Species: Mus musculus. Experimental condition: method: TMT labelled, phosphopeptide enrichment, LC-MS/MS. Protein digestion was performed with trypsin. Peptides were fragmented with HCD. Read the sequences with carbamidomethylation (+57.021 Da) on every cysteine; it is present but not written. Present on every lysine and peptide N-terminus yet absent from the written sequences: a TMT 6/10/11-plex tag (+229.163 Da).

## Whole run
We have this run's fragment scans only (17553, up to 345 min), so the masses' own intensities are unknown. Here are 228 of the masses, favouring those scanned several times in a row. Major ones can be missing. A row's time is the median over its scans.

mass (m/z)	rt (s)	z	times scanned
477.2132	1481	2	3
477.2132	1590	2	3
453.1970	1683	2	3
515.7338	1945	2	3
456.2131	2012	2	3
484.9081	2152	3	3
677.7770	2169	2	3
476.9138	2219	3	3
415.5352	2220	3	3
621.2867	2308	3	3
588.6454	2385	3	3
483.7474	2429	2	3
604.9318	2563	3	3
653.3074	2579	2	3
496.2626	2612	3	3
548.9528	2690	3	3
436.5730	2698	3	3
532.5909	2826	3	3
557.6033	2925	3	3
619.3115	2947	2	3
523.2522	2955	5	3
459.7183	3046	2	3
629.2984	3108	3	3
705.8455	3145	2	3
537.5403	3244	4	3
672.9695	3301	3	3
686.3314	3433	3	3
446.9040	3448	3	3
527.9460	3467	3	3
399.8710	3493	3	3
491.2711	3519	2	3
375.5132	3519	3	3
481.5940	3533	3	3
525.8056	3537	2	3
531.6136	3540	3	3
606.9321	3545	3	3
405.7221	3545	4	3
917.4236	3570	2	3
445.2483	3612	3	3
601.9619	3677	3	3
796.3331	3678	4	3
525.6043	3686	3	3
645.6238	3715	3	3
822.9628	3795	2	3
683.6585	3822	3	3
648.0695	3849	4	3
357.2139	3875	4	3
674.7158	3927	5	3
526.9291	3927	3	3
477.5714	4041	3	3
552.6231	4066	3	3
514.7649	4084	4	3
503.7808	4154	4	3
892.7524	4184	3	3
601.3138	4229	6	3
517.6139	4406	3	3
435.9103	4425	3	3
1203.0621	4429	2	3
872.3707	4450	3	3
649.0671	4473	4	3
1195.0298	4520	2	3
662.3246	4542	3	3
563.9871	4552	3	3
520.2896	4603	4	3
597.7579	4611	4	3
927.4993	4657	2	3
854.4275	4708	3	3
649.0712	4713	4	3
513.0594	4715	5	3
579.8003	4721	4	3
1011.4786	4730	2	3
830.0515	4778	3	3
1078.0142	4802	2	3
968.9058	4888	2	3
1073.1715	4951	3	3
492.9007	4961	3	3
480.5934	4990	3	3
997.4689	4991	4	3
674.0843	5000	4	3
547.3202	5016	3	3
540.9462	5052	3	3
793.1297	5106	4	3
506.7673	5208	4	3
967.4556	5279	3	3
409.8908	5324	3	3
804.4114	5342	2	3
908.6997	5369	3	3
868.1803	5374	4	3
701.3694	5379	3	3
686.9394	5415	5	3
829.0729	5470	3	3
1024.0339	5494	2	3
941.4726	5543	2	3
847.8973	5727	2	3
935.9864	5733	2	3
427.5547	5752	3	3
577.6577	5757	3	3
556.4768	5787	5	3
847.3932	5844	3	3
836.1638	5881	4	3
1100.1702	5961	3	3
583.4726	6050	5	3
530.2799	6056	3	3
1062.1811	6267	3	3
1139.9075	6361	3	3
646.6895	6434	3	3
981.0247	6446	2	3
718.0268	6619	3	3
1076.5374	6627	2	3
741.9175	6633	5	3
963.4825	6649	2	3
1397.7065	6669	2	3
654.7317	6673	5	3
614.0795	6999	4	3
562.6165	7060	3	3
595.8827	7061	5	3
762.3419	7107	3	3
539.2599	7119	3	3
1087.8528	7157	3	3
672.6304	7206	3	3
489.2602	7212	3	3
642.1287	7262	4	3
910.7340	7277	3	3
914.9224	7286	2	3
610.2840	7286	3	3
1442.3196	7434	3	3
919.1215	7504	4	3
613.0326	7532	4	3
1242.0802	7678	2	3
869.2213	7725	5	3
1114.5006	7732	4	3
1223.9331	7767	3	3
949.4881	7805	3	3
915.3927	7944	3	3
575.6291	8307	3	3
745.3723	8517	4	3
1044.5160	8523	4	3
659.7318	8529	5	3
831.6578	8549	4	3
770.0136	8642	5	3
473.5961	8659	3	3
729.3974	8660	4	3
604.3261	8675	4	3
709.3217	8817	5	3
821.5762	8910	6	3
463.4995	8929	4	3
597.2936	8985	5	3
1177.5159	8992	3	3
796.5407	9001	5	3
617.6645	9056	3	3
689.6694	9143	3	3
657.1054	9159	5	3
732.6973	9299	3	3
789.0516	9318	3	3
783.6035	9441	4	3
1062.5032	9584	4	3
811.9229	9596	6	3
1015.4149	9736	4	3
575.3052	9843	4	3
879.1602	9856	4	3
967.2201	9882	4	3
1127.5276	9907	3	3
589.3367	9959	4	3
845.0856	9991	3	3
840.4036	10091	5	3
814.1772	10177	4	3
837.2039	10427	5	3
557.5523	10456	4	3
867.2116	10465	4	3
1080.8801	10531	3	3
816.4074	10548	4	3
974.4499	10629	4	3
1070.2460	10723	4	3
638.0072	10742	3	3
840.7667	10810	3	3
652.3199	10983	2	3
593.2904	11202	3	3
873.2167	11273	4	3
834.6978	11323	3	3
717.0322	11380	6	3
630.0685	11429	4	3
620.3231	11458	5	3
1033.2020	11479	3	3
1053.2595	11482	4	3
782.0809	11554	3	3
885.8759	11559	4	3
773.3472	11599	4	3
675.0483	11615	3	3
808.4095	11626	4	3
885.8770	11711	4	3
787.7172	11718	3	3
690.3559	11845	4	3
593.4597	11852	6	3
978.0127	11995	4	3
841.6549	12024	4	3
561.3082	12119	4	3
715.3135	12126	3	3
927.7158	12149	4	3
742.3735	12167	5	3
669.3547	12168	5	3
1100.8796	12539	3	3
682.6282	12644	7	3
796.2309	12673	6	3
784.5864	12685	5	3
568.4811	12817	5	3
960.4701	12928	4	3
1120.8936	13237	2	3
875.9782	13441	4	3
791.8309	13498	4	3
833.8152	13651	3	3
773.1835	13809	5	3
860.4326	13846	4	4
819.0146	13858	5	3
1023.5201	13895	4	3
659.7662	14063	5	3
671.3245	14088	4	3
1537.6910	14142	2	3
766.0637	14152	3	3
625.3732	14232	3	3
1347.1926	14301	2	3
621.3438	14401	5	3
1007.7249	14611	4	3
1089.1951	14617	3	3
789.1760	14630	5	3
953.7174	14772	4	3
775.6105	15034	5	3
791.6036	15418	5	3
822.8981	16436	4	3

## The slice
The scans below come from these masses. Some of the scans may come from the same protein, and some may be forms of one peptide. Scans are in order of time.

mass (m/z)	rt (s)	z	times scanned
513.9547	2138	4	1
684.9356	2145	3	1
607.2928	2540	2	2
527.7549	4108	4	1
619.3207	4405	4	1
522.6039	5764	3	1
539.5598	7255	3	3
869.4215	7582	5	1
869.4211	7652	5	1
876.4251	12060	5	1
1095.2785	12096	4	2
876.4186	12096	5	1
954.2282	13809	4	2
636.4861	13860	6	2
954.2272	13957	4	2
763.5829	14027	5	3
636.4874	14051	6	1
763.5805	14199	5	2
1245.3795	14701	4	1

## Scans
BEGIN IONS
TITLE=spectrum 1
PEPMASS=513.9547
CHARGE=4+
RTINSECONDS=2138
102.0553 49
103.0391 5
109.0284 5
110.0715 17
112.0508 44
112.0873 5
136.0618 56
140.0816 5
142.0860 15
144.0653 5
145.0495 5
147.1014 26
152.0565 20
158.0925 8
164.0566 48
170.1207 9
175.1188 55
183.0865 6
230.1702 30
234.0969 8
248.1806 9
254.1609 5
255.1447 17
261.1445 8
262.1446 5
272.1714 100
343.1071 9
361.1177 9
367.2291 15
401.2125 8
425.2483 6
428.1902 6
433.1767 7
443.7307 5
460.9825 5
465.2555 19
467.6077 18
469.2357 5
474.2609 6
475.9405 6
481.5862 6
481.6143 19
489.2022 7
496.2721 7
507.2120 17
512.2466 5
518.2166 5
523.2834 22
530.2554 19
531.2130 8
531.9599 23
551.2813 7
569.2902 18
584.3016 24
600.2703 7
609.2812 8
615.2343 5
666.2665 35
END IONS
Annotated peaks: 102.0553 imm E, 110.0715 imm H, 112.0873 imm R-NH3, 158.0925 y1-NH3, 175.1188 y1, 230.1702 tag ion, 254.1609 y2-H2O, 255.1447 y2-NH3, 262.1446 b3-H3PO4++, 272.1714 y2, 367.2291 b1, 401.2125 y3, 428.1902 b5++, 512.2466 y4-H2O, 523.2834 b3-H3PO4, 530.2554 y4
Leading candidate: HSS[Phospho]PHQS[Phospho]EDEEEPR
Confidence: medium, 75%
Competing matches: HS[Phospho]SPHQS[Phospho]EDEEEPR (very low, 20%)
Source protein: Glycogen [starch] synthase, muscle (Gys1, Q9Z1E4)

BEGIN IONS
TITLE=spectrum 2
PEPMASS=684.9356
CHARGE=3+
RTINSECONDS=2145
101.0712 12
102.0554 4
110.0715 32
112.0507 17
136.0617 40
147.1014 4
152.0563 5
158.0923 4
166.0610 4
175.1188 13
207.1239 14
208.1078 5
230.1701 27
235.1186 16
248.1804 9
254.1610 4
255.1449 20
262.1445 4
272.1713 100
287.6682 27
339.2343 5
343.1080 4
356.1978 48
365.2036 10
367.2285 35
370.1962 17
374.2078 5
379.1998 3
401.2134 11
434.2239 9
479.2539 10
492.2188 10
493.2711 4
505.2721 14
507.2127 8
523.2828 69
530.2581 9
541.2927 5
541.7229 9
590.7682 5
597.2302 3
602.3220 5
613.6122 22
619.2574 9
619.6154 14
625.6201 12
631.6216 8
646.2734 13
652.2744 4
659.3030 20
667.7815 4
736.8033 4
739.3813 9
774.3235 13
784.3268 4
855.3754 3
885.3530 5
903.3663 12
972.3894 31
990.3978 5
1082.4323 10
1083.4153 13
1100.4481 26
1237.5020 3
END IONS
Annotated peaks: 101.0712 imm Q, 102.0554 imm E, 110.0715 imm H, 158.0923 y1-NH3, 175.1188 y1, 207.1239 internal-PH-CO, 230.1701 tag ion, 235.1186 internal-PH, 254.1610 y2-H2O, 255.1449 y2-NH3, 262.1445 b3-H3PO4++, 272.1713 y2, 339.2343 a1, 367.2285 b1, 379.1998 b5-H3PO4++, 401.2134 y3, 492.2188 b6++, 523.2828 b3-H3PO4, 530.2581 y4, 619.2574 y10-H3PO4++, 652.2744 prec-H3PO4+++, 659.3030 y5, 667.7815 y11-H3PO4++, 774.3235 y6, 855.3754 b5, 885.3530 y7-H2O, 903.3663 y7, 972.3894 y8-H3PO4, 1100.4481 y9-H3PO4, 1237.5020 y10-H3PO4
Leading candidate: HSS[Phospho]PHQS[Phospho]EDEEEPR
Confidence: fairly high, 85%
Competing matches: HS[Phospho]SPHQS[Phospho]EDEEEPR (very low, 10%)
Source protein: Glycogen [starch] synthase, muscle (Gys1, Q9Z1E4)

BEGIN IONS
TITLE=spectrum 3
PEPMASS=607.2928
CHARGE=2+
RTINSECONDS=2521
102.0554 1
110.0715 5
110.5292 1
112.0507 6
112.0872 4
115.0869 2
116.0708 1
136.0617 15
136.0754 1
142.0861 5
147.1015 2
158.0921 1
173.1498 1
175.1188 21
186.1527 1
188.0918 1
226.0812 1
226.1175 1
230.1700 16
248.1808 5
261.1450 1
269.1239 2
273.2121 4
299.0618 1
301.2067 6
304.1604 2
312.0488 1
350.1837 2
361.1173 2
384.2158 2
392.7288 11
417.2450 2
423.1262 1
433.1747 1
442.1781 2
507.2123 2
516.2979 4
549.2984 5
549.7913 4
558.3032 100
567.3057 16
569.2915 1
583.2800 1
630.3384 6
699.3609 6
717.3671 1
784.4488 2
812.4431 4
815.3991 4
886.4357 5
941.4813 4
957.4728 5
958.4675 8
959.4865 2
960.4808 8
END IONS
Annotated peaks: 102.0554 imm E, 112.0872 imm R-NH3, 158.0921 y1-NH3, 175.1188 y1, 230.1700 tag ion, 273.2121 a1, 301.2067 b1, 304.1604 y2, 417.2450 y3, 516.2979 b3, 558.3032 prec-H3PO4++, 630.3384 b4, 699.3609 b5-H3PO4, 812.4431 b6-H3PO4, 815.3991 y7-H3PO4, 941.4813 b7-H3PO4
Leading candidate: ATNNS[Phospho]LER
Confidence: high, 99%
Source protein: Ubiquitin carboxyl-terminal hydrolase 5 (Usp5, P56399)

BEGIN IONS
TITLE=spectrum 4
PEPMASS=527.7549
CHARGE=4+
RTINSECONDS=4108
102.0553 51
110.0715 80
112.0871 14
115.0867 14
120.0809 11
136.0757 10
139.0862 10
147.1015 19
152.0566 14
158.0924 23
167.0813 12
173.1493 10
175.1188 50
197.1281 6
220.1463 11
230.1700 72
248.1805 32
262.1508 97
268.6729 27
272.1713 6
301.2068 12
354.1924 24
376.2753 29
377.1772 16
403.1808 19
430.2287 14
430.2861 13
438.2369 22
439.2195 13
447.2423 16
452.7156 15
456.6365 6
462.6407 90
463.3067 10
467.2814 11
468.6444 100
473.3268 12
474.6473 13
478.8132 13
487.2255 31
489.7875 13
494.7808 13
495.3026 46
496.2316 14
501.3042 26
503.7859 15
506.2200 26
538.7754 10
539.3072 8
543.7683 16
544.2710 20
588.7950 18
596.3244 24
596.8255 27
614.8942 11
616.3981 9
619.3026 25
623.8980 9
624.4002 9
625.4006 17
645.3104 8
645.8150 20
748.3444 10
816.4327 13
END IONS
Annotated peaks: 102.0553 imm E, 110.0715 imm H, 112.0871 imm R-NH3, 158.0924 y1-NH3, 175.1188 y1, 230.1700 tag ion, 262.1508 y2, 354.1924 b4-H3PO4++, 377.1772 y3, 403.1808 b4++, 447.2423 b6-H3PO4++, 452.7156 b5++, 487.2255 b6-H2O++, 496.2316 b6++, 503.7859 b7-H3PO4++, 506.2200 y4, 539.3072 b8-H3PO4++, 543.7683 b7-H2O++, 544.2710 b7-H2O++ 13C, 596.3244 b9-H3PO4++, 596.8255 b9-H3PO4++ 13C, 619.3026 y5, 645.3104 b9++, 748.3444 y6
Leading candidate: RHS[Phospho]DVSLANAELEDSR
Confidence: high, 99%
Source protein: Regulating synaptic membrane exocytosis protein 2 (Rims2, Q9EQZ7)

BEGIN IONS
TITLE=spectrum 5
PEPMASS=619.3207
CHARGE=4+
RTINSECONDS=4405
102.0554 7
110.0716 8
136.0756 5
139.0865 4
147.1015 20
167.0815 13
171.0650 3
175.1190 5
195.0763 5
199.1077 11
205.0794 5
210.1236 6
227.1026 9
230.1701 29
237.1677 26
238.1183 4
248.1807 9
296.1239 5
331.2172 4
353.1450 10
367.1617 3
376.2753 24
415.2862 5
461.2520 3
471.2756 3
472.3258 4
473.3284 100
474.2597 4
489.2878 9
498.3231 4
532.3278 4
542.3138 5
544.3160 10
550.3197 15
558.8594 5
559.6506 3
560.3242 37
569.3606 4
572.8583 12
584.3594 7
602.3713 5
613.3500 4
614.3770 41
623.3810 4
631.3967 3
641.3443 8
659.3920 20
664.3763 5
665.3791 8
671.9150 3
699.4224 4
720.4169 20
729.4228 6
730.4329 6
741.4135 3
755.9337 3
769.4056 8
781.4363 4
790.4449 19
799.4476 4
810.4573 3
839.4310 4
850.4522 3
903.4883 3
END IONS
Annotated peaks: 102.0554 imm E, 199.1077 internal-PE-CO, 227.1026 internal-PE, 230.1701 tag ion, 237.1677 y2++, 331.2172 b1, 376.2753 y1, 415.2862 internal-GK, 471.2756 b3-H2O, 473.3284 y2, 489.2878 b3, 532.3278 a4, 542.3138 b4-H2O, 560.3242 b4, 572.8583 b8++, 584.3594 y3-H2O, 602.3713 y3, 614.3770 b9-H3PO4++, 631.3967 a5, 659.3920 b5, 699.4224 y4, 720.4169 b11-H3PO4++, 730.4329 b6, 755.9337 b12-H3PO4++, 769.4056 b11++, 839.4310 b13-H3PO4++
Leading candidate: TASAVAGKT[Phospho]PDAS[Phospho]PEPK
Confidence: high, 99%
Source protein: 26S proteasome non-ATPase regulatory subunit 1 (Psmd1, Q3TXS7)

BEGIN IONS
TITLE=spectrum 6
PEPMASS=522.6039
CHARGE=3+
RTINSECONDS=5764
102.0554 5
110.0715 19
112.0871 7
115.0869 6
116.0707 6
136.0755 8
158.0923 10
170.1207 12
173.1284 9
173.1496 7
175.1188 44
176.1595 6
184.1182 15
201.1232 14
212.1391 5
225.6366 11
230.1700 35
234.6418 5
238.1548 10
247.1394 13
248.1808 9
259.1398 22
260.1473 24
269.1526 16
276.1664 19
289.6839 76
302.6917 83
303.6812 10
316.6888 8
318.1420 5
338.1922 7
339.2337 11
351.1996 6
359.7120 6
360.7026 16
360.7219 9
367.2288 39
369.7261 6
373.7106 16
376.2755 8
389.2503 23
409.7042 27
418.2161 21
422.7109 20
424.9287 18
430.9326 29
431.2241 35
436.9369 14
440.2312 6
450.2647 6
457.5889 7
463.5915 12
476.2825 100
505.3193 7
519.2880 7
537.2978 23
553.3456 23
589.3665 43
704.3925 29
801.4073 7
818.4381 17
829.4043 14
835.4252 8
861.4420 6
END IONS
Annotated peaks: 110.0715 imm H, 112.0871 imm R-NH3, 158.0923 y1-NH3, 173.1284 internal-LS-CO, 175.1188 y1, 184.1182 b1++, 201.1232 internal-LS, 225.6366 b2-H2O++, 230.1700 tag ion, 234.6418 b2++, 259.1398 y2-NH3, 269.1526 b3-H3PO4++, 276.1664 y2, 318.1420 b3++, 339.2337 a1, 367.2288 b1, 389.2503 y3, 440.2312 b6-H3PO4++, 450.2647 b2-H2O, 476.2825 y4, 537.2978 b3-H3PO4, 589.3665 y5, 704.3925 y6, 801.4073 y7-NH3, 818.4381 y7
Leading candidate: HTS[Phospho]LNDLSLTR
Confidence: low, 55%
Competing matches: HT[Phospho]SLNDLSLTR (low, 45%)
Source protein: Janus kinase and microtubule-interacting protein 1 (Jakmip1, Q8BVL9)

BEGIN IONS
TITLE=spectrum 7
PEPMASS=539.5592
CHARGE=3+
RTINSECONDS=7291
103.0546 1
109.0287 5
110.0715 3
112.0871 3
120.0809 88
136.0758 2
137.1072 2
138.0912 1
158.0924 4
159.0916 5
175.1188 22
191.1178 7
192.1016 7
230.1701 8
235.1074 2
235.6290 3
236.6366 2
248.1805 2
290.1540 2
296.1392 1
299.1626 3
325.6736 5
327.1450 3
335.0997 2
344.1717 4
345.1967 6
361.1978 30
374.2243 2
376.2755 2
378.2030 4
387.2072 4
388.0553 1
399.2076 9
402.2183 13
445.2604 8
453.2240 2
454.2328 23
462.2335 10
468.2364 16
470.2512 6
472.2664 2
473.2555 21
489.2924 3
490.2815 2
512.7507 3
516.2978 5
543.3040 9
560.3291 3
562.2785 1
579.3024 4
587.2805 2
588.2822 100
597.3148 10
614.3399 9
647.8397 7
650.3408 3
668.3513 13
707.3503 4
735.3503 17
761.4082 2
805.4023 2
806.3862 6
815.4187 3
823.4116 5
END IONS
Annotated peaks: none
Leading candidate: unknown

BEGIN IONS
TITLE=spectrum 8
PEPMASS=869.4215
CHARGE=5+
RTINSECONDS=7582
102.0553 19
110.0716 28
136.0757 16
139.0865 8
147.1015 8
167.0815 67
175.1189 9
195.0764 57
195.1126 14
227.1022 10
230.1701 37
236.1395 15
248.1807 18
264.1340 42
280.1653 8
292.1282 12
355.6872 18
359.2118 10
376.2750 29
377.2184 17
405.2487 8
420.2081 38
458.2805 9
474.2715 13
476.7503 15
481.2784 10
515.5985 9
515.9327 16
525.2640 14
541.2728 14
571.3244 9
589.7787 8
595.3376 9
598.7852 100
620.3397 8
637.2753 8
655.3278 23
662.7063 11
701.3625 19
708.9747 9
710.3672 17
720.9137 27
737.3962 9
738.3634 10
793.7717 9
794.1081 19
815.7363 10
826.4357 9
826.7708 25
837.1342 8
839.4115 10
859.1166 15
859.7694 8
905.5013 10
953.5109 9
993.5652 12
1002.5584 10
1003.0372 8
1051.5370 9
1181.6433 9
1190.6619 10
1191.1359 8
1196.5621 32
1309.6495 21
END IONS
Annotated peaks: 102.0553 imm E, 136.0757 imm Y, 230.1701 tag ion, 376.2750 y1, 710.3672 b4, 738.3634 y11++, 1051.5370 y15-H3PO4++, 1196.5621 b8
Leading candidate: LVS[Phospho]TIEEDVTVEYGADIAS[Phospho]KEFGS[Phospho]GFPVRDGK
Confidence: very low, 30%
Competing matches: LVST[Phospho]IEEDVTVEYGADIAS[Phospho]KEFGS[Phospho]GFPVRDGK (very low, 10%); LVS[Phospho]TIEEDVT[Phospho]VEYGADIASKEFGS[Phospho]GFPVRDGK (very low, 5%)
Source protein: Lysine-specific demethylase 5B (Kdm5b, Q80Y84), if the peptide is right

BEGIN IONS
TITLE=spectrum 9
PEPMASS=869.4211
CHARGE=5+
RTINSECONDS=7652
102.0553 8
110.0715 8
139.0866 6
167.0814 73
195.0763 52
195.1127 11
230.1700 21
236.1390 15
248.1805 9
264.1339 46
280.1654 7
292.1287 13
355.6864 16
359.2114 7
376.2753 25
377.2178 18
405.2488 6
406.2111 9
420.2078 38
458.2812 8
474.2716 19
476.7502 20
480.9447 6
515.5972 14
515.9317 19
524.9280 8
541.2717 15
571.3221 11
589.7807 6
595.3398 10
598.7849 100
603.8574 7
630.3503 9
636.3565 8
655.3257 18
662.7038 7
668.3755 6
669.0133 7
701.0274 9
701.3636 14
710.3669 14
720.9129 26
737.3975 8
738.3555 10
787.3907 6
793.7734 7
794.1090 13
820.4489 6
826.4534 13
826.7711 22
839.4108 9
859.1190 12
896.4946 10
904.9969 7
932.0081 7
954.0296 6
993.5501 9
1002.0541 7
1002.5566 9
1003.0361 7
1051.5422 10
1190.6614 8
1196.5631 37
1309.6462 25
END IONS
Annotated peaks: 102.0553 imm E, 230.1700 tag ion, 376.2753 y1, 710.3669 b4, 738.3555 y11++, 1051.5422 y15-H3PO4++, 1196.5631 b8
Leading candidate: LVS[Phospho]TIEEDVTVEYGADIAS[Phospho]KEFGS[Phospho]GFPVRDGK
Confidence: very low, 25%
Competing matches: LVST[Phospho]IEEDVTVEYGADIAS[Phospho]KEFGS[Phospho]GFPVRDGK (very low, 10%)
Source protein: Lysine-specific demethylase 5B (Kdm5b, Q80Y84), if the peptide is right

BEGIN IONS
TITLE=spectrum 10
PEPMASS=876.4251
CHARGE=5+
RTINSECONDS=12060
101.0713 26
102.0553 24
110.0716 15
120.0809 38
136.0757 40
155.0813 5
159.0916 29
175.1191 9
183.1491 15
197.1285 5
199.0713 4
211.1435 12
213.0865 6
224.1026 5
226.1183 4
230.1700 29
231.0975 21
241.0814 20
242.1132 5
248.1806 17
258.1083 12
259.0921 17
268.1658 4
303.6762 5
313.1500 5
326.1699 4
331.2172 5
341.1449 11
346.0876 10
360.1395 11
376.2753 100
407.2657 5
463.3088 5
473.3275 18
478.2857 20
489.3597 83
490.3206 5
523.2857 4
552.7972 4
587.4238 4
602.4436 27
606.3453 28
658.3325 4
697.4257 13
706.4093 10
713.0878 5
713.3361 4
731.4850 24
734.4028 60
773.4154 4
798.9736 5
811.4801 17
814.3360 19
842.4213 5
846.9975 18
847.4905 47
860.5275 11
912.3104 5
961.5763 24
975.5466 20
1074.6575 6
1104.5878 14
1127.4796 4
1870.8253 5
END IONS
Annotated peaks: 101.0713 imm Q, 102.0553 imm E, 120.0809 imm F, 136.0757 imm Y, 155.0813 internal-PG, 183.1491 internal-PL-CO, 211.1435 internal-PL, 213.0865 internal-DP, 224.1026 internal-PGS-H2O, 226.1183 internal-PQ, 230.1700 tag ion, 231.0975 internal-TE, 241.0814 internal-EE-H2O, 242.1132 internal-PGS, 258.1083 internal-QE, 259.0921 internal-EE, 268.1658 internal-GPL, 313.1500 internal-PSAG, 331.2172 b1, 341.1449 internal-PQD, 346.0876 internal-DDD, 360.1395 internal-TEE, 376.2753 y1, 478.2857 b2, 489.3597 y2, 523.2857 internal-PSAGPL, 602.4436 y3, 606.3453 b3, 706.4093 a4, 731.4850 y4, 734.4028 b4, 798.9736 y13++, 847.4905 b5, 860.5275 y5, 961.5763 y6, 975.5466 b6, 1074.6575 y7, 1104.5878 b7, 1870.8253 b13
Leading candidate: TFQQIQEEEDDDYPGSYS[Phospho]PQDPSAGPLLTEELIK
Confidence: low, 60%
Competing matches: TFQQIQEEEDDDYPGS[Phospho]YSPQDPSAGPLLTEELIK (very low, 15%); TFQQIQEEEDDDYPGSY[Phospho]SPQDPSAGPLLTEELIK (very low, 10%)
Source protein: Regulation of nuclear pre-mRNA domain-containing protein 1B (Rprd1b, Q9CSU0)

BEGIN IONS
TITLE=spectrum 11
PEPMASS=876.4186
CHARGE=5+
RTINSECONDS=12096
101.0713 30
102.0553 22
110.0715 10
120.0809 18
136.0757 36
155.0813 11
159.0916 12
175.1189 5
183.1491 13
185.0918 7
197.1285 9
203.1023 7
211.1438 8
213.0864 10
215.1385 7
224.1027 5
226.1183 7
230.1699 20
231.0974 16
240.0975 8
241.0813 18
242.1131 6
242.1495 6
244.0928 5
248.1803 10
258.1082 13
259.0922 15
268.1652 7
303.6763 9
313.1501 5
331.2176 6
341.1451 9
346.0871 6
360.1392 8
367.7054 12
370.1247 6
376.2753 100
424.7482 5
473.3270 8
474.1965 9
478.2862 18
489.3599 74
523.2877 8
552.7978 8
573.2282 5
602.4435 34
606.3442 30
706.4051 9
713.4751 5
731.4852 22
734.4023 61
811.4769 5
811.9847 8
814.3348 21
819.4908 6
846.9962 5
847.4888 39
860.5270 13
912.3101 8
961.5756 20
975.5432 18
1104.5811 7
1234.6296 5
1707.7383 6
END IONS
Annotated peaks: 101.0713 imm Q, 102.0553 imm E, 120.0809 imm F, 136.0757 imm Y, 155.0813 internal-PG, 183.1491 internal-PL-CO, 185.0918 internal-PS, 197.1285 internal-LT-H2O, 203.1023 internal-TE-CO, 211.1438 internal-PL, 213.0864 internal-DP, 215.1385 internal-LT, 224.1027 internal-PGS-H2O, 226.1183 internal-PQ, 230.1699 tag ion, 231.0974 internal-TE, 240.0975 internal-QE-H2O, 241.0813 internal-EE-H2O, 242.1131 internal-PGS, 242.1495 internal-QI, 244.0928 internal-QD, 258.1082 internal-QE, 259.0922 internal-EE, 268.1652 internal-GPL, 313.1501 internal-PSAG, 331.2176 b1, 341.1451 internal-PQD, 346.0871 internal-DDD, 360.1392 internal-TEE, 376.2753 y1, 478.2862 b2, 489.3599 y2, 523.2877 internal-PSAGPL, 602.4435 y3, 606.3442 b3, 706.4051 a4, 713.4751 y4-H2O, 731.4852 y4, 734.4023 b4, 819.4908 a5, 847.4888 b5, 860.5270 y5, 961.5756 y6, 975.5432 b6, 1104.5811 b7, 1707.7383 b12
Leading candidate: TFQQIQEEEDDDYPGSYS[Phospho]PQDPSAGPLLTEELIK
Confidence: low, 55%
Competing matches: TFQQIQEEEDDDYPGS[Phospho]YSPQDPSAGPLLTEELIK (very low, 15%); TFQQIQEEEDDDYPGSYSPQDPS[Phospho]AGPLLTEELIK (very low, 10%); TFQQIQEEEDDDYPGSY[Phospho]SPQDPSAGPLLTEELIK (very low, 5%)
Source protein: Regulation of nuclear pre-mRNA domain-containing protein 1B (Rprd1b, Q9CSU0)

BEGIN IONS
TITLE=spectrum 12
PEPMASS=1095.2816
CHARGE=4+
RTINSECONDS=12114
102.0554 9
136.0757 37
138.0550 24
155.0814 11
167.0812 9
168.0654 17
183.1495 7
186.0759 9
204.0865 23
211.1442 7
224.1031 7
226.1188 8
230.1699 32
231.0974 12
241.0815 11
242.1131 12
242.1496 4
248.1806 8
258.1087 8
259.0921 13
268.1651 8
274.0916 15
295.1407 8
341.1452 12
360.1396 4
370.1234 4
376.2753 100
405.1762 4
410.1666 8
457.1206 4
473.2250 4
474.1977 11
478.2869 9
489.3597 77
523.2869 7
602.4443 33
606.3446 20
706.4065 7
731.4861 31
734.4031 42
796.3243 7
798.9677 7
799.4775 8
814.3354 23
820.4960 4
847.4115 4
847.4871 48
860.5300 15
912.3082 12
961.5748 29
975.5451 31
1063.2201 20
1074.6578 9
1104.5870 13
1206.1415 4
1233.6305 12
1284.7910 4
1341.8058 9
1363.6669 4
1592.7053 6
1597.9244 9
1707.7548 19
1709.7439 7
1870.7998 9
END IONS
Annotated peaks: 102.0554 imm E, 136.0757 imm Y, 155.0814 internal-PG, 183.1495 internal-PL-CO, 211.1442 internal-PL, 224.1031 internal-PGS-H2O, 226.1188 internal-PQ, 230.1699 tag ion, 231.0974 internal-TE, 241.0815 internal-EE-H2O, 242.1131 internal-PGS, 242.1496 internal-QI, 258.1087 internal-QE, 259.0921 internal-EE, 268.1651 internal-GPL, 341.1452 internal-PQD, 360.1396 internal-TEE, 376.2753 y1, 405.1762 internal-YPGS, 473.2250 internal-LTEE, 478.2869 b2, 489.3597 y2, 523.2869 internal-PSAGPL, 602.4443 y3, 606.3446 b3, 706.4065 a4, 731.4861 y4, 734.4031 b4, 798.9677 y13++, 847.4871 b5, 860.5300 y5, 961.5748 y6, 975.5451 b6, 1074.6578 y7, 1104.5870 b7, 1233.6305 b8, 1284.7910 y9, 1341.8058 y10, 1707.7548 b12
Leading candidate: TFQQIQEEEDDDYPGSYS[Phospho]PQDPSAGPLLTEELIK
Confidence: medium, 70%
Competing matches: TFQQIQEEEDDDYPGS[Phospho]YSPQDPSAGPLLTEELIK (very low, 15%); TFQQIQEEEDDDYPGSY[Phospho]SPQDPSAGPLLTEELIK (very low, 5%)
Source protein: Regulation of nuclear pre-mRNA domain-containing protein 1B (Rprd1b, Q9CSU0)

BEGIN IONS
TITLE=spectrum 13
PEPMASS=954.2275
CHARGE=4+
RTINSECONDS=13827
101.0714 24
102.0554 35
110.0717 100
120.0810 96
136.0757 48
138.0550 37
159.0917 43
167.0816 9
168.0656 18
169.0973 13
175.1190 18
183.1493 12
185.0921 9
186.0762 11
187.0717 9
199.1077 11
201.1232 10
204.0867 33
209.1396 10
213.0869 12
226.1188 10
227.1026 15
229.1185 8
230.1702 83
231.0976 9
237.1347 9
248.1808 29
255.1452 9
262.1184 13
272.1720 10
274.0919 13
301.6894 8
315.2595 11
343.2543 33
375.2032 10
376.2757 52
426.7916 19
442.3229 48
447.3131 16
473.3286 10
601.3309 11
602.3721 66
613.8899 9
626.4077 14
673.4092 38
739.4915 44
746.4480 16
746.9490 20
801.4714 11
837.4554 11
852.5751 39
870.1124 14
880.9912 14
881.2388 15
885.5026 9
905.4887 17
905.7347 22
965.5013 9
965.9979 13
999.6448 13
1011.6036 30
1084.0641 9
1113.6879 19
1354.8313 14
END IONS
Annotated peaks: 101.0714 imm Q, 102.0554 imm E, 110.0717 imm H, 120.0810 imm F, 167.0816 internal-PS-H2O, 169.0973 internal-AP, 185.0921 internal-PS, 199.1077 internal-PE-CO, 201.1232 internal-SL, 209.1396 internal-HV-CO, 227.1026 internal-PE, 229.1185 internal-VE, 230.1702 tag ion, 237.1347 internal-HV, 262.1184 internal-FN, 301.6894 y3++, 315.2595 a1, 343.2543 b1, 375.2032 internal-LFN, 376.2757 y1, 442.3229 b2, 602.3721 y3, 626.4077 b4, 673.4092 y4, 739.4915 b5, 746.4480 b11++, 746.9490 b11++ 13C, 801.4714 y5, 852.5751 b6, 999.6448 b7, 1011.6036 y7, 1113.6879 b8, 1354.8313 b10
Leading candidate: IVPSLLFNLQHVEEAES[Phospho]RS[Phospho]PS[Phospho]PLQAPEK
Confidence: fairly high, 85%
Source protein: Protein EFR3 homolog B (Efr3b, Q6ZQ18)

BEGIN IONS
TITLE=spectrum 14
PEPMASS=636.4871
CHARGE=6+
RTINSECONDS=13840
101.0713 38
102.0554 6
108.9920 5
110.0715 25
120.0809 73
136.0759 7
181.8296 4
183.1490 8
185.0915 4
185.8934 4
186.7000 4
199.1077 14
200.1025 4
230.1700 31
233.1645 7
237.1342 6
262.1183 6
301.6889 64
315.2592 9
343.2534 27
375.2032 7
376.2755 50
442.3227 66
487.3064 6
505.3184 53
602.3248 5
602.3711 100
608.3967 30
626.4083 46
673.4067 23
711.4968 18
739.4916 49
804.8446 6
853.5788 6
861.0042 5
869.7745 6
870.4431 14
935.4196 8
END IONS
Annotated peaks: 101.0713 imm Q, 102.0554 imm E, 110.0715 imm H, 120.0809 imm F, 185.0915 internal-PS, 200.1025 internal-QA, 230.1700 tag ion, 237.1342 internal-HV, 262.1183 internal-FN, 301.6889 y3++, 315.2592 a1, 343.2534 b1, 375.2032 internal-LFN, 376.2755 y1, 442.3227 b2, 487.3064 y2-H2O, 505.3184 y2, 602.3711 y3, 608.3967 b4-H2O, 626.4083 b4, 673.4067 y4, 711.4968 a5, 739.4916 b5
Leading candidate: IVPSLLFNLQHVEEAES[Phospho]RS[Phospho]PS[Phospho]PLQAPEK
Confidence: low, 45%
Source protein: Protein EFR3 homolog B (Efr3b, Q6ZQ18), if the peptide is right

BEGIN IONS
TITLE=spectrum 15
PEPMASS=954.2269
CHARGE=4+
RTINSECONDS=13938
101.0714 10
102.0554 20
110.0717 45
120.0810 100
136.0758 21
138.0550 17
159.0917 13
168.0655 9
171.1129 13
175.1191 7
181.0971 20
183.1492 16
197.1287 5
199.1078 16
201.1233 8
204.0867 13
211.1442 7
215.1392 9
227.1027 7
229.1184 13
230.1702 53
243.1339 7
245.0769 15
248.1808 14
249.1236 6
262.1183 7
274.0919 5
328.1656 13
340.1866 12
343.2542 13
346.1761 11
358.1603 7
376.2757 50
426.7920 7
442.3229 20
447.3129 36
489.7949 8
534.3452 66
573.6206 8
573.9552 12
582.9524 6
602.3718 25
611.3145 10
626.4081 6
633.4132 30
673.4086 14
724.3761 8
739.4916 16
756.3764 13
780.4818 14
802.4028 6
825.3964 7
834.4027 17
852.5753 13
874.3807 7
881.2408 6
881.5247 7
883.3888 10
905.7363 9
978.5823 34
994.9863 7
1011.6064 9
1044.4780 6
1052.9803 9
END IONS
The same precursor as scan 13, but 2 min later. Recurring here: scan 13's b2, b4, b5, b6, y1, y3, y4 and y7.
Annotated peaks: 101.0714 imm Q, 102.0554 imm E, 110.0717 imm H, 120.0810 imm F, 230.1702 tag ion, 343.2542 b1, 358.1603 internal-VEE, 376.2757 y1, 442.3229 b2, 602.3718 y3, 626.4081 b4, 673.4086 y4, 739.4916 b5, 852.5753 b6, 874.3807 y12-H2O++, 883.3888 y12++, 1011.6064 y7
Leading candidate: IVPSLLFNLQHVEEAES[Phospho]RS[Phospho]PS[Phospho]PLQAPEK
Confidence: medium, 70%
Source protein: Protein EFR3 homolog B (Efr3b, Q6ZQ18), if the peptide is right

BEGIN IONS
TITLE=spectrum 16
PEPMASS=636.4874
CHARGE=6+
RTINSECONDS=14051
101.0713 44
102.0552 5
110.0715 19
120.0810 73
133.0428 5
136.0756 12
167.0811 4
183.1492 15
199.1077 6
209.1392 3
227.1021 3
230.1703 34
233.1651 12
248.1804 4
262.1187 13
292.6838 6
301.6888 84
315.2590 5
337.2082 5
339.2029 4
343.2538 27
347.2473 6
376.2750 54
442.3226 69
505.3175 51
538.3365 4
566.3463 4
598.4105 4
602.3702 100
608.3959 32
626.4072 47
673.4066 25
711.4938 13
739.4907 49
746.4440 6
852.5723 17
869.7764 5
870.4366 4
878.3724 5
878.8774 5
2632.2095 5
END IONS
Same neutral mass as scan 13, in a different charge state, but 4 min later. Recurring here: that scan's b4, b5, b6, b11++, y1, y3, y3++ and y4.
Annotated peaks: 101.0713 imm Q, 102.0552 imm E, 110.0715 imm H, 120.0810 imm F, 199.1077 internal-PE-CO, 227.1021 internal-PE, 230.1703 tag ion, 262.1187 internal-FN, 292.6838 y3-H2O++, 301.6888 y3++, 315.2590 a1, 337.2082 y4++, 339.2029 internal-PLQ, 343.2538 b1, 376.2750 y1, 442.3226 b2, 505.3175 y2, 598.4105 a4, 602.3702 y3, 608.3959 b4-H2O, 626.4072 b4, 673.4066 y4, 711.4938 a5, 739.4907 b5, 746.4440 b11++, 852.5723 b6
Leading candidate: IVPSLLFNLQHVEEAES[Phospho]RS[Phospho]PS[Phospho]PLQAPEK
Confidence: medium, 65%
Source protein: Protein EFR3 homolog B (Efr3b, Q6ZQ18), if the peptide is right

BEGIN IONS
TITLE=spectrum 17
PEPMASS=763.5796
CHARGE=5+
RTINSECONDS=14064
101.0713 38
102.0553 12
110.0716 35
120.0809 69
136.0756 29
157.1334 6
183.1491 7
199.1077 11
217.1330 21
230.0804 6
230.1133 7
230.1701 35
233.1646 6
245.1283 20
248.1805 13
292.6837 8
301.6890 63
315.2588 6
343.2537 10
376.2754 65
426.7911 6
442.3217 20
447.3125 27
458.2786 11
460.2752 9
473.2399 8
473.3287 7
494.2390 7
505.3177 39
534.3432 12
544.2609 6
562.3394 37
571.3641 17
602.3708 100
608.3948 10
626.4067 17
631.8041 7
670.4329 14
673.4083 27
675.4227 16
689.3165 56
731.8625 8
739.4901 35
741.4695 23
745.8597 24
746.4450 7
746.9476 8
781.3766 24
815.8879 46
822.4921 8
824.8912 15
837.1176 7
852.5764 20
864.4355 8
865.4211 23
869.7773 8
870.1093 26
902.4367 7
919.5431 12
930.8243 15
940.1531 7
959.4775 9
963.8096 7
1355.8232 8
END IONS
The same neutral mass as scan 13, in a different charge state, but 4 min later. Shared peaks include that scan's b4, b5, b6, b11++, y1, y3, y3++ and y4.
Annotated peaks: 101.0713 imm Q, 102.0553 imm E, 110.0716 imm H, 120.0809 imm F, 230.1701 tag ion, 292.6837 y3-H2O++, 301.6890 y3++, 315.2588 a1, 343.2537 b1, 376.2754 y1, 442.3217 b2, 494.2390 internal-QHVE, 505.3177 y2, 602.3708 y3, 608.3948 b4-H2O, 626.4067 b4, 673.4083 y4, 739.4901 b5, 746.4450 b11++, 746.9476 b11++ 13C, 852.5764 b6
Leading candidate: IVPSLLFNLQHVEEAES[Phospho]RS[Phospho]PS[Phospho]PLQAPEK
Confidence: medium, 65%
Source protein: Protein EFR3 homolog B (Efr3b, Q6ZQ18), if the peptide is right

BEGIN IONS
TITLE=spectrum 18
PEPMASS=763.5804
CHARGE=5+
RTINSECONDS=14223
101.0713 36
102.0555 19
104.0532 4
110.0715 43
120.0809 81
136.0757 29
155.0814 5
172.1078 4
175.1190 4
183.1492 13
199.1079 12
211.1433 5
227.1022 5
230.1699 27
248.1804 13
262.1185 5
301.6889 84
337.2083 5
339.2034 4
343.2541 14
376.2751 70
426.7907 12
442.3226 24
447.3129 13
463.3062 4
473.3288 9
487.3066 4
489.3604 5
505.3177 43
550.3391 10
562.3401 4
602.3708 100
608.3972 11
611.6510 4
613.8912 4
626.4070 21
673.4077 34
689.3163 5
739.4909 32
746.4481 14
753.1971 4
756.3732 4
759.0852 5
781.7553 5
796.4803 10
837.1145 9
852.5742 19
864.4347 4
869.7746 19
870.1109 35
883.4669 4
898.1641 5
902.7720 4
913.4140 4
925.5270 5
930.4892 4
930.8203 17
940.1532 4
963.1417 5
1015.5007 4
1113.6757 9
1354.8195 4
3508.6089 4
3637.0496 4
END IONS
Same neutral mass as scan 13, in a different charge state, but 7 min later. Recurring here: scan 13's b6, b8, b10, b11++, y1, y3, y3++ and y4.
Annotated peaks: 101.0713 imm Q, 102.0555 imm E, 110.0715 imm H, 120.0809 imm F, 183.1492 internal-PL-CO, 199.1079 internal-PE-CO, 211.1433 internal-PL, 227.1022 internal-PE, 230.1699 tag ion, 262.1185 internal-FN, 301.6889 y3++, 337.2083 y4++, 339.2034 internal-PLQ, 343.2541 b1, 376.2751 y1, 442.3226 b2, 487.3066 y2-H2O, 505.3177 y2, 602.3708 y3, 608.3972 b4-H2O, 626.4070 b4, 673.4077 y4, 739.4909 b5, 746.4481 b11++, 852.5742 b6, 1113.6757 b8, 1354.8195 b10
Leading candidate: IVPSLLFNLQHVEEAES[Phospho]RS[Phospho]PS[Phospho]PLQAPEK
Confidence: medium, 70%
Source protein: Protein EFR3 homolog B (Efr3b, Q6ZQ18), if the peptide is right

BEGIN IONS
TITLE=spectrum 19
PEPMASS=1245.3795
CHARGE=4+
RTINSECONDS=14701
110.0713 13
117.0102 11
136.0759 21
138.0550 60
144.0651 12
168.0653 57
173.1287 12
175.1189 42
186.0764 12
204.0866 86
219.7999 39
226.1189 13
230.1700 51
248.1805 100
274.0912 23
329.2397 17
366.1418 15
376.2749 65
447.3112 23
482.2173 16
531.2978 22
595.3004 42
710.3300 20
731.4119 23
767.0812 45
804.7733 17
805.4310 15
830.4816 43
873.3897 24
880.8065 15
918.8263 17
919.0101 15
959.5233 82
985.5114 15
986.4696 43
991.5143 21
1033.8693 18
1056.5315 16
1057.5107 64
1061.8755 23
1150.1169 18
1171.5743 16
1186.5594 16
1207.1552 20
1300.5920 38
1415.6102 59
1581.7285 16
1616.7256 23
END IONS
Annotated peaks: none
Leading candidate: none found

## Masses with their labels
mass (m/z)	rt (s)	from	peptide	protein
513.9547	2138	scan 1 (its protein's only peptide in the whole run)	HSS[Phospho]PHQS[Phospho]EDEEEPR (site uncertain)	Gys1 (rests on one peptide)
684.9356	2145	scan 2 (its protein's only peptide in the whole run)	HSS[Phospho]PHQS[Phospho]EDEEEPR (site uncertain)	Gys1 (rests on one peptide)
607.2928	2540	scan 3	ATNNS[Phospho]LER	Usp5
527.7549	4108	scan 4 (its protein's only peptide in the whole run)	RHS[Phospho]DVSLANAELEDSR	Rims2 (rests on one peptide)
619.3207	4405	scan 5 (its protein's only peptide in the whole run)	TASAVAGKT[Phospho]PDAS[Phospho]PEPK	Psmd1 (rests on one peptide)
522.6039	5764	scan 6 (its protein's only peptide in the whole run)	HTS[Phospho]LNDLSLTR (site uncertain)	Jakmip1 (rests on one peptide)
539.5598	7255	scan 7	unknown	-
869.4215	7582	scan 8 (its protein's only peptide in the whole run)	LVS[Phospho]TIEEDVTVEYGADIAS[Phospho]KEFGS[Phospho]GFPVRDGK (only a guess)	Kdm5b, if the peptide is right (rests on one peptide)
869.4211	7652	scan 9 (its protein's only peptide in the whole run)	LVS[Phospho]TIEEDVTVEYGADIAS[Phospho]KEFGS[Phospho]GFPVRDGK (only a guess)	Kdm5b, if the peptide is right (rests on one peptide)
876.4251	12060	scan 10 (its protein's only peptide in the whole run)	TFQQIQEEEDDDYPGSYS[Phospho]PQDPSAGPLLTEELIK (site uncertain)	Rprd1b (rests on one peptide)
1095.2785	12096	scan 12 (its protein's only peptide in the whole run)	TFQQIQEEEDDDYPGSYS[Phospho]PQDPSAGPLLTEELIK (site uncertain)	Rprd1b (rests on one peptide)
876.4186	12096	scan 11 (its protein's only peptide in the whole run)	TFQQIQEEEDDDYPGSYS[Phospho]PQDPSAGPLLTEELIK (site uncertain)	Rprd1b (rests on one peptide)
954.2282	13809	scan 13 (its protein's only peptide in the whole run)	IVPSLLFNLQHVEEAES[Phospho]RS[Phospho]PS[Phospho]PLQAPEK	Efr3b (rests on one peptide)
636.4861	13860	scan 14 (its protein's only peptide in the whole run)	IVPSLLFNLQHVEEAES[Phospho]RS[Phospho]PS[Phospho]PLQAPEK (only a guess)	Efr3b, if the peptide is right (rests on one peptide)
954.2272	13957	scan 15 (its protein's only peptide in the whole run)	IVPSLLFNLQHVEEAES[Phospho]RS[Phospho]PS[Phospho]PLQAPEK (uncertain)	Efr3b, if the peptide is right (rests on one peptide)
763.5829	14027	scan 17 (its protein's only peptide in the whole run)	IVPSLLFNLQHVEEAES[Phospho]RS[Phospho]PS[Phospho]PLQAPEK (uncertain)	Efr3b, if the peptide is right (rests on one peptide)
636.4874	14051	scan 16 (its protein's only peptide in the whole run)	IVPSLLFNLQHVEEAES[Phospho]RS[Phospho]PS[Phospho]PLQAPEK (uncertain)	Efr3b, if the peptide is right (rests on one peptide)
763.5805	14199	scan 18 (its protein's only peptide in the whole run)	IVPSLLFNLQHVEEAES[Phospho]RS[Phospho]PS[Phospho]PLQAPEK (uncertain)	Efr3b, if the peptide is right (rests on one peptide)
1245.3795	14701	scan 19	unknown	-